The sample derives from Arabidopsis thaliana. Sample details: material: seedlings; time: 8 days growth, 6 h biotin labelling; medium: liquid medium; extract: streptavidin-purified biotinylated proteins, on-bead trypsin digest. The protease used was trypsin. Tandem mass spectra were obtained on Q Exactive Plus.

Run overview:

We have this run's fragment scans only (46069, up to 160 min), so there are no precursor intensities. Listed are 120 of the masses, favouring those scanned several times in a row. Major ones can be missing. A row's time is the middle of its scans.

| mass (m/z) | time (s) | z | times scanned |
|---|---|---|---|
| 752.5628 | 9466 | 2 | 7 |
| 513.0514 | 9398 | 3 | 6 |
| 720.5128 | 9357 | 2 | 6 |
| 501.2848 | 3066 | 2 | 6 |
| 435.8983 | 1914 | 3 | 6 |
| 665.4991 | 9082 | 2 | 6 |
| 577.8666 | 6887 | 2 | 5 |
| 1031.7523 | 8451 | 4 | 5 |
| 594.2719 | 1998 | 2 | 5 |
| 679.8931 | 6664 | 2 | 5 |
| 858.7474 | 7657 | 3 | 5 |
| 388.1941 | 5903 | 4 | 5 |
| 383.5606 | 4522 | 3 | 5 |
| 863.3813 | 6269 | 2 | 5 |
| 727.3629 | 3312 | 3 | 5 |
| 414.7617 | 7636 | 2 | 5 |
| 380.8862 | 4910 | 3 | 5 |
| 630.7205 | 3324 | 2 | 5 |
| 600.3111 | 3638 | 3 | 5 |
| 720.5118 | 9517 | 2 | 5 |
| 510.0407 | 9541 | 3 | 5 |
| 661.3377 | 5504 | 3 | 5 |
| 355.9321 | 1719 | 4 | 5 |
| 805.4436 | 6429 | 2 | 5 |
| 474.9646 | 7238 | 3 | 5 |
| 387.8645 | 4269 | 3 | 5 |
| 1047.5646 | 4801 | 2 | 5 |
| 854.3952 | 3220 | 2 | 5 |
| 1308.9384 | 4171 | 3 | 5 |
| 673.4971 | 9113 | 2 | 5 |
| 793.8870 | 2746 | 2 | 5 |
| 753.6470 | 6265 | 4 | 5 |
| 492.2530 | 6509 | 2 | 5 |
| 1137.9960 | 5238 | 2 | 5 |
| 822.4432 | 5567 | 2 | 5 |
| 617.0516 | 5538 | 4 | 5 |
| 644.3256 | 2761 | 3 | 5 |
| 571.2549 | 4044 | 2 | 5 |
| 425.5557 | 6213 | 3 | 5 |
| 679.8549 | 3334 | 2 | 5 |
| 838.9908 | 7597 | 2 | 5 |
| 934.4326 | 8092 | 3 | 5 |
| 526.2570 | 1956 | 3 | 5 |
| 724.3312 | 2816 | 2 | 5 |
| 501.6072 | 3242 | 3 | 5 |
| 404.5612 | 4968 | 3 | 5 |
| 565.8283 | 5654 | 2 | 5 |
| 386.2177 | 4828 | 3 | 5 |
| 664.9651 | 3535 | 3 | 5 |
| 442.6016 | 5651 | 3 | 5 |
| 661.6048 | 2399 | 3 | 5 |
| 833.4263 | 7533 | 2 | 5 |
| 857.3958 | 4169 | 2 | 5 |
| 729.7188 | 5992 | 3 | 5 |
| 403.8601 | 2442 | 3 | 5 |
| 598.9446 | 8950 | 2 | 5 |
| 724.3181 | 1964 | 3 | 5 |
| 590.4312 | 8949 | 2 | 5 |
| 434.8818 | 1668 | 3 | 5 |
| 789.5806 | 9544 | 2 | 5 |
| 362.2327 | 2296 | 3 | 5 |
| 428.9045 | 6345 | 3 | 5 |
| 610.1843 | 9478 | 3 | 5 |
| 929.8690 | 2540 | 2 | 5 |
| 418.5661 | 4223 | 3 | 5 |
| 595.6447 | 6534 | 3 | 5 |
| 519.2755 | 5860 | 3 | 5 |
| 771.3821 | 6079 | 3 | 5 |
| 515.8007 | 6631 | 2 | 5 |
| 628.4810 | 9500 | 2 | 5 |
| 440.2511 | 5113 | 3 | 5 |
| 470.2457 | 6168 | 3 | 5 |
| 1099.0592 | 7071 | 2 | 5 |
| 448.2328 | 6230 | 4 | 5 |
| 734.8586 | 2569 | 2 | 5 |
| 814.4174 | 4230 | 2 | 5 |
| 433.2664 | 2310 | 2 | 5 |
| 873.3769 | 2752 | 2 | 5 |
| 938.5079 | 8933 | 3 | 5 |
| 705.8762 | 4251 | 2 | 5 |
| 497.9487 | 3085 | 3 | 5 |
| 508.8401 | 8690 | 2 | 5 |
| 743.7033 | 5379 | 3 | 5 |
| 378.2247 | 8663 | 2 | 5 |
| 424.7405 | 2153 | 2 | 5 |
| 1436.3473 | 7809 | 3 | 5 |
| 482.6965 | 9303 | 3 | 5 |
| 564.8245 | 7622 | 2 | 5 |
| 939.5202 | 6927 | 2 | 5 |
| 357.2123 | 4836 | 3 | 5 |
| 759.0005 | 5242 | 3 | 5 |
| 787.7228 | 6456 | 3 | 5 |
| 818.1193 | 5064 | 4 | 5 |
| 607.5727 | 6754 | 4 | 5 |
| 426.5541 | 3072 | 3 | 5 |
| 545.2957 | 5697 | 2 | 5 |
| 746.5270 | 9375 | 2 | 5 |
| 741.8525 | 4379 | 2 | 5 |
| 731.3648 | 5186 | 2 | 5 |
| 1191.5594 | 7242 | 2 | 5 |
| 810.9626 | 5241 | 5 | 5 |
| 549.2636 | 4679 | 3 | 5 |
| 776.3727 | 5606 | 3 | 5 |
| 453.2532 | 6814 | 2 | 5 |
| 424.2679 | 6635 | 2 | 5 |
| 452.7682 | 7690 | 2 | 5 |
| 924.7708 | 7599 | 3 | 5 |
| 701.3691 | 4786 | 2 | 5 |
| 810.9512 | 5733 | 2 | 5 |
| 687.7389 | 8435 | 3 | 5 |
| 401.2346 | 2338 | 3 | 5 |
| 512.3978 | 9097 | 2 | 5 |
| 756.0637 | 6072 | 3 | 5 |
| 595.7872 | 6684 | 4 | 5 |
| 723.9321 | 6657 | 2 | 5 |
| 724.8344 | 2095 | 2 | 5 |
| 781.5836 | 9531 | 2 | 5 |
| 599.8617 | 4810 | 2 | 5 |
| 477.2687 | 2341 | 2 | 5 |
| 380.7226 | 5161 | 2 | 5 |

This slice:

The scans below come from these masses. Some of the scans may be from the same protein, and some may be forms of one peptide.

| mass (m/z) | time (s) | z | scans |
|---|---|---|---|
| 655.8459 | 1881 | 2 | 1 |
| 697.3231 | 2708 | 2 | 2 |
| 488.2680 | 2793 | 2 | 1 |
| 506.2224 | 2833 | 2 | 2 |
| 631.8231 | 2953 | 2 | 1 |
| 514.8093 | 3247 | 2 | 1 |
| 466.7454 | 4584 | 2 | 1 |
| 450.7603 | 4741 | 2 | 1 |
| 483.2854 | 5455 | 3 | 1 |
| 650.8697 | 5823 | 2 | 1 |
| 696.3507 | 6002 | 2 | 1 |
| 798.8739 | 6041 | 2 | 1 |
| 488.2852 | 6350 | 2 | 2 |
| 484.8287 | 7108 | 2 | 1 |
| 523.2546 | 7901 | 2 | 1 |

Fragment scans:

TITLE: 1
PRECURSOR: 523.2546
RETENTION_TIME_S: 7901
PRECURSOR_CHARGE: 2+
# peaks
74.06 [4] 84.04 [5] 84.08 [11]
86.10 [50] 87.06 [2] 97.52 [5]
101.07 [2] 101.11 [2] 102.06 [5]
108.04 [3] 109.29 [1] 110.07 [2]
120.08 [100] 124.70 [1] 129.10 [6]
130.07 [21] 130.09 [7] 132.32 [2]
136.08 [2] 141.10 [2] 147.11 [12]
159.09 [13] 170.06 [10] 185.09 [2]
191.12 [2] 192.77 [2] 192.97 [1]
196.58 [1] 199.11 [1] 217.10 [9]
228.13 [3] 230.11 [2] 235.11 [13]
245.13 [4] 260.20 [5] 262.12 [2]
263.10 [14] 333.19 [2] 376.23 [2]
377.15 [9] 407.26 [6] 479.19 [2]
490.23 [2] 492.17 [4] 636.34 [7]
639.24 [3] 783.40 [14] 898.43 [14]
What each peak is: y1 +K 147.11 | y2 +L 260.20 | y3 +F 407.26 | y5 +ND 636.34 | y6 +F 783.40 | y7 +D 898.43 | b2 +FD 263.10 | b5 +FND 639.24 | y1-H2O 129.10 | y1-NH3 130.09 | a2 235.11 | internal FN 262.12 | internal DFN 377.15 | internal NDFL 490.23 | internal DFND 492.17 | imm(K-NH3) 84.08 | imm(L/I) 86.10 | imm(N) 87.06 | imm(K) 101.11 | imm(F) 120.08
Candidate sequences:
1. FDFNDFLK [0.99]
Protein: Signal recognition particle subunit SRP54, chloroplastic (FFC, P37107)

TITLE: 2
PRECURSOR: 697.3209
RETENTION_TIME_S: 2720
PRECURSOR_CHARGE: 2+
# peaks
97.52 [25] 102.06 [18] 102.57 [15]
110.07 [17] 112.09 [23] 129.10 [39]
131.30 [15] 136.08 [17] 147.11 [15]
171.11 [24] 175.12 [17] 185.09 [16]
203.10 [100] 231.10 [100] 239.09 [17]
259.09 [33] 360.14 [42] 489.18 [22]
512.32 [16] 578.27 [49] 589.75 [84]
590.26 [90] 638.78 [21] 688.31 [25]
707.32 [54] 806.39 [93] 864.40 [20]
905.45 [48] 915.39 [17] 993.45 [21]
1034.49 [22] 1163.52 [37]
What each peak is: y1 +K 147.11 | y6 578.27 | y7 +E 707.32 | y8 +V 806.39 | y9 +V 905.45 | y10 +E 1034.49 | b2 +TE 231.10 | b3 +E 360.14 | b4 +E 489.18 | y1-H2O 129.10 | a2 203.10 | precursor-H2O(2+) 688.31 | internal EE 259.09 | imm(E) 102.06
Candidate sequences:
1. TEEEVVEGEGTSK [0.99]
Protein: Translocase of chloroplast 132, chloroplastic (TOC132, Q9SLF3)

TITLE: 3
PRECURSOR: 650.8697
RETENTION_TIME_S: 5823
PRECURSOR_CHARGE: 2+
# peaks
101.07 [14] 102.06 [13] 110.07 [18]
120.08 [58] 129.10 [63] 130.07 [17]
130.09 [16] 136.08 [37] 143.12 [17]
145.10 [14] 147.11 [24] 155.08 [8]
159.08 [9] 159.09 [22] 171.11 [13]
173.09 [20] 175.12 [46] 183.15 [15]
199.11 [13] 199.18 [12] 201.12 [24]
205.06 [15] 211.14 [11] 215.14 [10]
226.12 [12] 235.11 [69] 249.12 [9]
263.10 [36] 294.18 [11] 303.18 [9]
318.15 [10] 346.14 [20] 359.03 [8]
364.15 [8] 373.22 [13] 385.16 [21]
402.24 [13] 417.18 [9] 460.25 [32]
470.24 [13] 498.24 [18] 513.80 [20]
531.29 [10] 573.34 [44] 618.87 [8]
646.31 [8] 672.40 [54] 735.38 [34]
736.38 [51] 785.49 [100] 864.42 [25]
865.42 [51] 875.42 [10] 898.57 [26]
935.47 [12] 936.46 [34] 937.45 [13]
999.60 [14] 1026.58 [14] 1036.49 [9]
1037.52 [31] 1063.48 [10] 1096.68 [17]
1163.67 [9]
What each peak is: y1 +R 175.12 | y3 +PT 373.22 | y4 +S 460.25 | y5 +L 573.34 | y6 +V 672.40 | y7 +L 785.49 | y8 +I 898.57 | y10 +PT 1096.68 | b2 +M[Oxidation]G 205.06 | b4-H2O 385.16 | b5-H2O 498.24 | precursor-CH4SO(2+) 618.87
Candidate sequences:
1. M[Oxidation]GPTILVLSPTR [0.99]
Protein: DEAD-box ATP-dependent RNA helicase 14 (RH14, Q8H136) (or a close relative)
Probable second peptide in the scan: DFTAEGFEVQR, charge 2, m/z 649.81; its peaks: b2 263.10 | y2 303.18 | y3 402.24 | y4 531.29 | y6 735.38 | y7 864.42

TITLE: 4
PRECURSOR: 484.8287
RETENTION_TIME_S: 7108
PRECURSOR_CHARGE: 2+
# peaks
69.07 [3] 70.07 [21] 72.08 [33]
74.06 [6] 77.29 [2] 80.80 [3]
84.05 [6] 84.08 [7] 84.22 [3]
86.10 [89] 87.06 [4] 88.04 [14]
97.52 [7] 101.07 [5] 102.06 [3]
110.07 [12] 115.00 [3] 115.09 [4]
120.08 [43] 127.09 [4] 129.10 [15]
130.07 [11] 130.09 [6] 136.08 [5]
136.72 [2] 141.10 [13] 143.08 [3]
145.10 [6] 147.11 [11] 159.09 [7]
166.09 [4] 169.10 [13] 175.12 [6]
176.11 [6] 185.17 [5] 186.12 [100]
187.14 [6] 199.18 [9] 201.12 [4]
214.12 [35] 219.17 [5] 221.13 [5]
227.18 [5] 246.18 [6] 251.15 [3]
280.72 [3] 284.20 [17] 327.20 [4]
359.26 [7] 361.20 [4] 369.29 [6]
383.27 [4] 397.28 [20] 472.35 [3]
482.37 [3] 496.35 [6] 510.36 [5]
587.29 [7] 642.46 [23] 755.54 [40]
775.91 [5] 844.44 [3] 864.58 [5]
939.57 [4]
What each peak is: y1 +K 147.11 | y2 +V 246.18 | y3 +L 359.26 | y4 +L 472.35 | y6 +GL 642.46 | y7 +I 755.54 | b2 +NV 214.12 | b3 +I 327.20 | y1-H2O 129.10 | y1-NH3 130.09 | a1 87.06 | a2 186.12 | internal LL-CO 199.18 | internal LL 227.18 | internal IGL 284.20 | internal VIGL 383.27 | internal IGLL 397.28 | imm(V) 72.08 | imm(K-NH3) 84.08 | imm(L/I) 86.10
Candidate sequences:
1. NVIGLLLVK [0.99]
Protein: DUF21 domain-containing protein At4g14230 (CBSDUF2, Q4V3C7) (or a close relative)

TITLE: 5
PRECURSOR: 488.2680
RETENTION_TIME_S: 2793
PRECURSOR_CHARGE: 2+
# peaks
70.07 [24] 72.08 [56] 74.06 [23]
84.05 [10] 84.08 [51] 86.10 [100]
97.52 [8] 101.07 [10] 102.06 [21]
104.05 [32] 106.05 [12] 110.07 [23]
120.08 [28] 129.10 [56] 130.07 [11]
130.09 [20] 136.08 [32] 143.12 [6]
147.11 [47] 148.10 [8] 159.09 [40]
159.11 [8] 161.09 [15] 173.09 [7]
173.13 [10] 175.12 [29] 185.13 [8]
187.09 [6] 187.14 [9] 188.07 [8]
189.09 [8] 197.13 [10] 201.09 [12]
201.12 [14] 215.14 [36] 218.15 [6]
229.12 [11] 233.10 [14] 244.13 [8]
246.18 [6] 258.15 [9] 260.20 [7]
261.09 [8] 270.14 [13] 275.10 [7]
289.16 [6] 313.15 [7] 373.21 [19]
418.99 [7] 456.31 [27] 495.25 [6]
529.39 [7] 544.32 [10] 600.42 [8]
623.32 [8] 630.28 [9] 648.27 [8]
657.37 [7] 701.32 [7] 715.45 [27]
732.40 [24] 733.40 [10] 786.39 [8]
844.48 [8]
What each peak is: y1 +R 175.12 | y4 +LIK 529.39 | y5 +A 600.42 | y6 +D 715.45 | y7 +E 844.48 | b2 +ME 261.09 | a2 233.10 | imm(E-H2O) 84.05 | imm(K-NH3) 84.08 | imm(L/I) 86.10 | imm(E) 102.06 | imm(M) 104.05
Candidate sequences:
1. MEDALIKR [0.85]
Protein: Myosin-17 (XI-K, F4K5J1)

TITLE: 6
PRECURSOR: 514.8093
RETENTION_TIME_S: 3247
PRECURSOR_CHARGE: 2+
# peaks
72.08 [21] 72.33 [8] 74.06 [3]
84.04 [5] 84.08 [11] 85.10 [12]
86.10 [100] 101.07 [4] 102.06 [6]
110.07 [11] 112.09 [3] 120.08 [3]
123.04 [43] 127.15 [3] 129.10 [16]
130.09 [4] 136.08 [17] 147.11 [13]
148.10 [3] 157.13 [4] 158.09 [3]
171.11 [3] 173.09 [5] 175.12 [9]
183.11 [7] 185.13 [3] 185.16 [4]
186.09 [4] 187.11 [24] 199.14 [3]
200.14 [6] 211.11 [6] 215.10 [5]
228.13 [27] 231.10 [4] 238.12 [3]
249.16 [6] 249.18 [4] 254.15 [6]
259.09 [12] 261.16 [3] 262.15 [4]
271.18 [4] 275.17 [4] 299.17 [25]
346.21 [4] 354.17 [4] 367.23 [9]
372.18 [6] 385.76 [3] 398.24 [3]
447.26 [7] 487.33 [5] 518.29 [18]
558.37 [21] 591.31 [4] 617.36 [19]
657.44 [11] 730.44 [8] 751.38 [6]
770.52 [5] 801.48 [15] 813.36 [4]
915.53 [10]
What each peak is: y1 +K 147.11 | y2 +Q 275.17 | y3 +A 346.21 | y4 +T 447.26 | y5 +A 518.29 | y6 +V 617.36 | y7 +L 730.44 | y8 +A 801.48 | y9 +N 915.53 | b2 +IN 228.13 | b3 +A 299.17 | y1-H2O 129.10 | y1-NH3 130.09 | b2-NH3 211.11 | a2 200.14 | a3 271.18 | internal AL-CO 157.13 | internal NA-CO 158.09 | internal VA 171.11 | internal AT 173.09 | internal AL 185.13 | internal NA 186.09 | internal NALV 398.24 | imm(V) 72.08 | imm(T) 74.06 | imm(Q-NH3) 84.04 | imm(K-NH3) 84.08 | imm(L/I) 86.10 | imm(Q) 101.07
Candidate sequences:
1. INALVATAQK [0.99]
Protein: Cellulose synthase A catalytic subunit 6 [UDP-forming] (CESA6, Q94JQ6) (or a close relative)

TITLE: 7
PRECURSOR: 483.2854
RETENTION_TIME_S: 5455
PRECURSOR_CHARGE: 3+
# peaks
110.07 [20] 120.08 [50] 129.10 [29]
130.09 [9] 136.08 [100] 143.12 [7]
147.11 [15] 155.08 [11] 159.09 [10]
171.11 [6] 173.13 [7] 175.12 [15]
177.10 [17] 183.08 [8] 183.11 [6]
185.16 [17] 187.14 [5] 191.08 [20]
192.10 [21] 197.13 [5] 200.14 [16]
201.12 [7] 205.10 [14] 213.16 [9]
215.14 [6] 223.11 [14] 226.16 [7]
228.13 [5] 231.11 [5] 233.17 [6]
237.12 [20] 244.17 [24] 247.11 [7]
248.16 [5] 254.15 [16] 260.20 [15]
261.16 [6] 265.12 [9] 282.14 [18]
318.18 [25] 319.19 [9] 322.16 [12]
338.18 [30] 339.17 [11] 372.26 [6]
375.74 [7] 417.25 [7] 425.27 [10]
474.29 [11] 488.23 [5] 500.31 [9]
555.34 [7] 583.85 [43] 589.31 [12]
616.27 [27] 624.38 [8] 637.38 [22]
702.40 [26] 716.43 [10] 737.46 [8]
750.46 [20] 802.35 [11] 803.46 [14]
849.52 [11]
What each peak is: y1 +K 147.11 | y2 +P 244.17 | y3 +K 372.26 | y4 +Q 500.31 | y5 +H 637.38 | y5(2+) 319.19 | y6 +I 750.46 | y6(2+) 375.74 | y7 +V 849.52 | y7(2+) 425.27 | y9(2+) +FL 555.34 | y10(2+) +G 583.85 | b2 +[Gln->pyro-Glu]-QA 183.08 | b3 +V 282.14 | b4 +G 339.17 | y1-H2O 129.10 | y1-NH3 130.09 | y2-H2O 226.16 | b3-NH3 265.12 | a2 155.08 | a3 254.15 | internal AVG 228.13 | internal GFL 318.18 | internal VGFL 417.25 | imm(H) 110.07 | imm(F) 120.08
Candidate sequences:
1. [Gln->pyro-Glu]-QAVGFLVIHQKPK [0.99]
Protein: Myosin-17 (XI-K, F4K5J1) (or a close relative)

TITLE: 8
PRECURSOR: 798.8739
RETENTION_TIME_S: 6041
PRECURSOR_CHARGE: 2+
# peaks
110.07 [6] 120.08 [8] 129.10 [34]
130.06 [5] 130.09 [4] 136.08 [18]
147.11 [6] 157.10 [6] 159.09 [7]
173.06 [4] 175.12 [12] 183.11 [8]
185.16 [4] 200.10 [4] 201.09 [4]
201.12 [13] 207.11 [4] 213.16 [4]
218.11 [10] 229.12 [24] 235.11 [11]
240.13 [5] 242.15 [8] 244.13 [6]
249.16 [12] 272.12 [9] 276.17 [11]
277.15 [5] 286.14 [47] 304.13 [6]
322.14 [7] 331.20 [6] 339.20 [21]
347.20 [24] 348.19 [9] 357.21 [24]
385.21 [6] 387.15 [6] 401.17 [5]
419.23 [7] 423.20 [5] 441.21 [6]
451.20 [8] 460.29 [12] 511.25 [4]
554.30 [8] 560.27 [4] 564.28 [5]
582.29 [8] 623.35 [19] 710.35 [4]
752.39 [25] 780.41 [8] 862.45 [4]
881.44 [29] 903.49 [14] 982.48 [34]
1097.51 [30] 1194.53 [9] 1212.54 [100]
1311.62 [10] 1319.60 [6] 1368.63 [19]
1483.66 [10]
What each peak is: y1 +R 175.12 | y2 +T 276.17 | y3 +A 347.20 | y4 +L 460.29 | y5 +Y 623.35 | y6 +E 752.39 | y7 +E 881.44 | y8 +T 982.48 | y9 +D 1097.51 | y10 +D 1212.54 | y11 +V 1311.62 | y12 +G 1368.63 | y13 +D 1483.66 | b2 +LD 229.12 | b3 +G 286.14 | b4 +V 385.21 | y10-H2O 1194.53 | a2 201.12 | a4 357.21 | internal GV-CO 129.10 | internal GV 157.10 | internal DG 173.06 | internal YL-CO 249.16 | internal DGV 272.12 | internal YL 277.15 | internal YLA 348.19 | internal DGVD 387.15 | imm(Y) 136.08
Candidate sequences:
1. LDGVDDTEEYLATR [0.99]
Protein: Myosin-17 (XI-K, F4K5J1)

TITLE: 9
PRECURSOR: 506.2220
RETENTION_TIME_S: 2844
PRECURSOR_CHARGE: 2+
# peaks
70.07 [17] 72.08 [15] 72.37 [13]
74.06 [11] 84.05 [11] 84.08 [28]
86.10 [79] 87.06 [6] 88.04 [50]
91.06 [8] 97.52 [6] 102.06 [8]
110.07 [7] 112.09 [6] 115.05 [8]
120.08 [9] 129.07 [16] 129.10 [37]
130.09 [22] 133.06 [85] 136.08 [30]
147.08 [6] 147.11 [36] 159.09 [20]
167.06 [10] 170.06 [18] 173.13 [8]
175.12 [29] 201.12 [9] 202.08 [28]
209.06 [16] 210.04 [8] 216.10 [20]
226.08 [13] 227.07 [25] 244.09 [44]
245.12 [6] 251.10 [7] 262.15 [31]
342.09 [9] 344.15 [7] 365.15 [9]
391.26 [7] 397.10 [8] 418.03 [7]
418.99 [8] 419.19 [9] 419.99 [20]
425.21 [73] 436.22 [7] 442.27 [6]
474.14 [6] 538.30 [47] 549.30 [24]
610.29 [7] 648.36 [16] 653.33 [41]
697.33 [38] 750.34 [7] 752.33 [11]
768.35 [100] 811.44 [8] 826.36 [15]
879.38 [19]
What each peak is: y1 +R 175.12 | y2 +S 262.15 | y3 +Y 425.21 | y4 +I 538.30 | y5 +D 653.33 | y6 +D 768.35 | b2 +DQ 244.09 | b4 +DD 474.14 | y2-NH3 245.12 | y6-H2O 750.34 | y7-NH3 879.38 | b2-H2O 226.08 | b2-NH3 227.07 | b3-NH3 342.09 | a1 88.04 | a2 216.10 | internal YS 251.10 | internal DDI 344.15 | imm(Q-NH3) 84.05 | imm(L/I) 86.10 | imm(R-NH3) 112.09 | imm(Y) 136.08
Candidate sequences:
1. DQDDIYSR [0.90]

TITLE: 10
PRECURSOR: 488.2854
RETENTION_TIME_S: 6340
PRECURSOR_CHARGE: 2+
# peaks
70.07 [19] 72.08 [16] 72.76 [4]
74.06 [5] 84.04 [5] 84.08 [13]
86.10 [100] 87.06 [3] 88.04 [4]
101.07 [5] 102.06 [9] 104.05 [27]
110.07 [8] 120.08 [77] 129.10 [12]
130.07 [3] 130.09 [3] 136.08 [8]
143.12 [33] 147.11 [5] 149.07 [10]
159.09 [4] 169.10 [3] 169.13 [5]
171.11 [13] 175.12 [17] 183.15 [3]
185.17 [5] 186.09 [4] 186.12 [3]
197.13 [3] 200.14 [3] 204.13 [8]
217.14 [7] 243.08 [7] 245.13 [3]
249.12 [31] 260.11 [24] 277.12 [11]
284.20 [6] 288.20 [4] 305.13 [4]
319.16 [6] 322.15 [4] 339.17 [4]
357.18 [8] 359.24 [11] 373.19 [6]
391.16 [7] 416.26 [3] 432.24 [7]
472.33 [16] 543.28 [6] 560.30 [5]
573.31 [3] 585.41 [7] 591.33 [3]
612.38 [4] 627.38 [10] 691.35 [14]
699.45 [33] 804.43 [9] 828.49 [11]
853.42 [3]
What each peak is: y1 +R 175.12 | y2 +L 288.20 | y3 +A 359.24 | y4 +L 472.33 | y5 +L 585.41 | y6 +N 699.45 | y7 +E 828.49 | b2 +FE 277.12 | b3 +N 391.16 | a2 249.12 | internal ENL-H2O 339.17 | internal ENL 357.18 | imm(E-H2O) 84.04 | imm(L/I) 86.10 | imm(N) 87.06 | imm(E) 102.06 | imm(F) 120.08
Candidate sequences:
1. FENLLALR [0.99]
Protein: Calmodulin-binding transcription activator 2 (CAMTA2, Q6NPP4)
Probable second peptide in the scan: RLFSSFDPVIQR, charge 3, m/z 488.94; its peaks: y3 416.26 | b5 591.33 | y5 612.38 | b7 853.42

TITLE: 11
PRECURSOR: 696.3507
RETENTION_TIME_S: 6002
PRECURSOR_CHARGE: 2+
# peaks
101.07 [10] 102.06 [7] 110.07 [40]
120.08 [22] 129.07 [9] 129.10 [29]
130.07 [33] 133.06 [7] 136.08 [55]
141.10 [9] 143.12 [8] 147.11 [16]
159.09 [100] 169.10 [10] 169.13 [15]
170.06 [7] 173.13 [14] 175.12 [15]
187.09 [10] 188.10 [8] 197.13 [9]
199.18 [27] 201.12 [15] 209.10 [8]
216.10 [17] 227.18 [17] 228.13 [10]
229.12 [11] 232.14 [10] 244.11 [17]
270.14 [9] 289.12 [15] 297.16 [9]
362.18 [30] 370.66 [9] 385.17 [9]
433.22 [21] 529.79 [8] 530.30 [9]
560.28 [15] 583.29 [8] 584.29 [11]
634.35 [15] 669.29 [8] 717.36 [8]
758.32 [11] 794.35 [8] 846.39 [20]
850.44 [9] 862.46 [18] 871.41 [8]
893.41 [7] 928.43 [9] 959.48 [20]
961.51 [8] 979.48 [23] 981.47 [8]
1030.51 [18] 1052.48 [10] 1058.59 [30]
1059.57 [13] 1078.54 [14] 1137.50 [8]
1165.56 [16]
What each peak is: y1 +R 175.12 | y2 +G 232.14 | y6 717.36 | y7 +E 846.39 | y8 +L 959.48 | y9 +A 1030.51 | y10(2+) +H 584.29 | b3 +[Gln->pyro-Glu]-QIH 362.18 | b4 +A 433.22 | a2 197.13 | imm(Q) 101.07 | imm(E) 102.06 | imm(H) 110.07
Candidate sequences:
1. [Gln->pyro-Glu]-QIHALENIEEGR [0.99]
Protein: Cellulose synthase A catalytic subunit 6 [UDP-forming] (CESA6, Q94JQ6)

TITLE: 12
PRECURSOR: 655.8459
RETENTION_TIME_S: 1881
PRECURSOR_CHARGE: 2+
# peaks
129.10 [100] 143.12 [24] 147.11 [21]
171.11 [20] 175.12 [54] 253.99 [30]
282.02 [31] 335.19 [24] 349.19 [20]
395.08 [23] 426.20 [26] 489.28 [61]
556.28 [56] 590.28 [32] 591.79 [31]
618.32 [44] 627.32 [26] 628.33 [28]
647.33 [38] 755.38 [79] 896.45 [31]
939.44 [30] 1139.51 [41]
What each peak is: y1 +R 175.12 | y4 +SVQ 489.28 | y5 +E 618.32 | y6 +H 755.38 | y9(2+) +DQL 556.28 | y10(2+) +A 591.79 | b4-NH3 426.20 | precursor-NH3(2+) 647.33
Candidate sequences:
1. KADQLHESVQR [0.99]
Protein: Myosin-17 (XI-K, F4K5J1)

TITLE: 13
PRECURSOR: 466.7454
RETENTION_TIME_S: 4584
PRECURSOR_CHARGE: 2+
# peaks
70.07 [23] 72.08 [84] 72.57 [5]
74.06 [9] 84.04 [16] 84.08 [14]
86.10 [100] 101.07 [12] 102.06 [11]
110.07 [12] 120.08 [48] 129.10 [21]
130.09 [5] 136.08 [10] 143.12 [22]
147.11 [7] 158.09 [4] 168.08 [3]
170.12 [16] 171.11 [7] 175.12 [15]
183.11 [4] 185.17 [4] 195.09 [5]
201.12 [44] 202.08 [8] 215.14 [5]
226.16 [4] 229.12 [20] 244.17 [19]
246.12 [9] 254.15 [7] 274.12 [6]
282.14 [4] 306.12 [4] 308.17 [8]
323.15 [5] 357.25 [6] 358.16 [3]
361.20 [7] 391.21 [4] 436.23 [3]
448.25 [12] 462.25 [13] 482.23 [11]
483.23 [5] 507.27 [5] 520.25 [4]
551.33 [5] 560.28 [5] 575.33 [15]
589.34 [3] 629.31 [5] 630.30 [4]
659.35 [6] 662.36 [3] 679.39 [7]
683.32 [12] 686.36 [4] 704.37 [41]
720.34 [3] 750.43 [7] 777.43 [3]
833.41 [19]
What each peak is: y1 +R 175.12 | y2 +W 361.20 | y3 +T 462.25 | y4 +L 575.33 | y5 +E 704.37 | y6 +E 833.41 | b2 +VE 229.12 | b3 +E 358.16 | y1-NH3 158.09 | y5-H2O 686.36 | a2 201.12 | internal LT 215.14 | imm(V) 72.08 | imm(T) 74.06 | imm(E-H2O) 84.04 | imm(L/I) 86.10 | imm(E) 102.06
Candidate sequences:
1. VEELTWR [0.99]
Protein: Myosin-17 (XI-K, F4K5J1) (or a close relative)
Probable second peptide in the scan: QGISNFAQGHLPK, charge 3, m/z 466.25; its peaks: y1 147.11 | y2 244.17 | y3 357.25 | y5 551.33 | y6 679.39 | y7 750.43

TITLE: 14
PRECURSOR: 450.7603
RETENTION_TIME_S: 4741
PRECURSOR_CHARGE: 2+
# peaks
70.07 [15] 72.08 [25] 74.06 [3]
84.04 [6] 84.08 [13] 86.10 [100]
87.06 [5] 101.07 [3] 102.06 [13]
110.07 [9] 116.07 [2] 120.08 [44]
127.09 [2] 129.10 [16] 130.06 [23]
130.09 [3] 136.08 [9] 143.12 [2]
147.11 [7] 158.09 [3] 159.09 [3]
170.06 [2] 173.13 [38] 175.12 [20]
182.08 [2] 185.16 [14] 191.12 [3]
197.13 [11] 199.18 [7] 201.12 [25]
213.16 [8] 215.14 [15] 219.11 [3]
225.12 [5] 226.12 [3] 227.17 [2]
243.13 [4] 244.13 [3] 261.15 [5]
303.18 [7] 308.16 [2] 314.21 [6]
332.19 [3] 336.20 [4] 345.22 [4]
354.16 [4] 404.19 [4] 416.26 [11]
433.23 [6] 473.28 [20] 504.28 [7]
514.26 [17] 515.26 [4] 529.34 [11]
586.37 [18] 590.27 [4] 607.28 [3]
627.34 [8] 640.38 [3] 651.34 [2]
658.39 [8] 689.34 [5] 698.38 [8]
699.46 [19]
What each peak is: y1 +R 175.12 | y2 +Q 303.18 | y3 +L 416.26 | y4 +I 529.34 | y5 +E 658.39 | b2 +EL 243.13 | y1-NH3 158.09 | y5-H2O 640.38 | b2-H2O 225.12 | b3-H2O 354.16 | a1 102.06 | a2 215.14 | imm(E-H2O) 84.04 | imm(L/I) 86.10 | imm(Q) 101.07
Candidate sequences:
1. ELEILQR [0.90]
2. ELELLQR [0.05]
Protein: DUF21 domain-containing protein At4g14230 (CBSDUF2, Q4V3C7) (or a close relative)

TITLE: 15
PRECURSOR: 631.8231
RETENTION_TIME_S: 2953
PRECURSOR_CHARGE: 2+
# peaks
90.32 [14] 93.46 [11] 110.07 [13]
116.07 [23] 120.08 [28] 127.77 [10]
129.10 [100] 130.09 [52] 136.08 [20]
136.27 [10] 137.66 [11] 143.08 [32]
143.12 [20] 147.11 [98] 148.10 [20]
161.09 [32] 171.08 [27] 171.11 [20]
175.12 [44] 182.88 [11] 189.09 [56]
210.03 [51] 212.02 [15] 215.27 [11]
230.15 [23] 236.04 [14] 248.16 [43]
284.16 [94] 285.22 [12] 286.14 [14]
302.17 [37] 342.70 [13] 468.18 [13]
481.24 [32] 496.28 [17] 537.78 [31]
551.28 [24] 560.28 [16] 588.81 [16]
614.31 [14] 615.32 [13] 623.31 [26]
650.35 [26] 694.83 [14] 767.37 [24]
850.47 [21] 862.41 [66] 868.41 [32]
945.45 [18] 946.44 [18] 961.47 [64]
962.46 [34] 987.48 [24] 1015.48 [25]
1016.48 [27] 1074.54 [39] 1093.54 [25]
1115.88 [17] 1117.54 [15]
What each peak is: -
Candidate sequences: no peptide assigned

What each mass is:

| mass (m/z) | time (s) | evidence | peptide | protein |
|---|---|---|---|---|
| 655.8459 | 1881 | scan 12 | KADQLHESVQR | XI-K |
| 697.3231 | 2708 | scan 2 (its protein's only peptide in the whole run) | TEEEVVEGEGTSK | TOC132 (rests on one peptide) |
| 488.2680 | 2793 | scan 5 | MEDALIKR | XI-K |
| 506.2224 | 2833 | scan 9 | DQDDIYSR | - |
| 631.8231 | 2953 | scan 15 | unknown | - |
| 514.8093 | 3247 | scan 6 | INALVATAQK | CESA6 (or a close relative) |
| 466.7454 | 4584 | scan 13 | VEELTWR | XI-K (or a close relative) |
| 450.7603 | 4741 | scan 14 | ELEILQR | CBSDUF2 (or a close relative) |
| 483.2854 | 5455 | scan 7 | [Gln->pyro-Glu]-QAVGFLVIHQKPK | XI-K (or a close relative) |
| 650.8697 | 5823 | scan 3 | M[Oxidation]GPTILVLSPTR | RH14 (or a close relative) |
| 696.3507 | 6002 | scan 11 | [Gln->pyro-Glu]-QIHALENIEEGR | CESA6 |
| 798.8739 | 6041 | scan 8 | LDGVDDTEEYLATR | XI-K |
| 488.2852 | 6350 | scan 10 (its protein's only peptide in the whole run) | FENLLALR | CAMTA2 (rests on one peptide) |
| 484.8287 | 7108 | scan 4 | NVIGLLLVK | CBSDUF2 (or a close relative) |
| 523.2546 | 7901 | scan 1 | FDFNDFLK | FFC |

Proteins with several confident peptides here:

- Scans 4 and 14: 2 peptides of DUF21 domain-containing protein At4g14230 (CBSDUF2, Q4V3C7). These scans cover residues 65-71 and 271-279 of its 495 residues. Each could also come from a close relative.
- Scans 5, 7, 8, 12 and 13: 5 peptides of Myosin-17 (XI-K, F4K5J1). These scans cover residues 290-303, 368-375, 898-904, 1023-1033 and 1408-1420 of its 1531 residues. 2 of the peptides could also come from a close relative.
- Scans 6 and 11: 2 peptides of Cellulose synthase A catalytic subunit 6 [UDP-forming] (CESA6, Q94JQ6). These scans cover residues 467-476 and 694-705 of its 1084 residues. 1 of the peptides could also come from a close relative.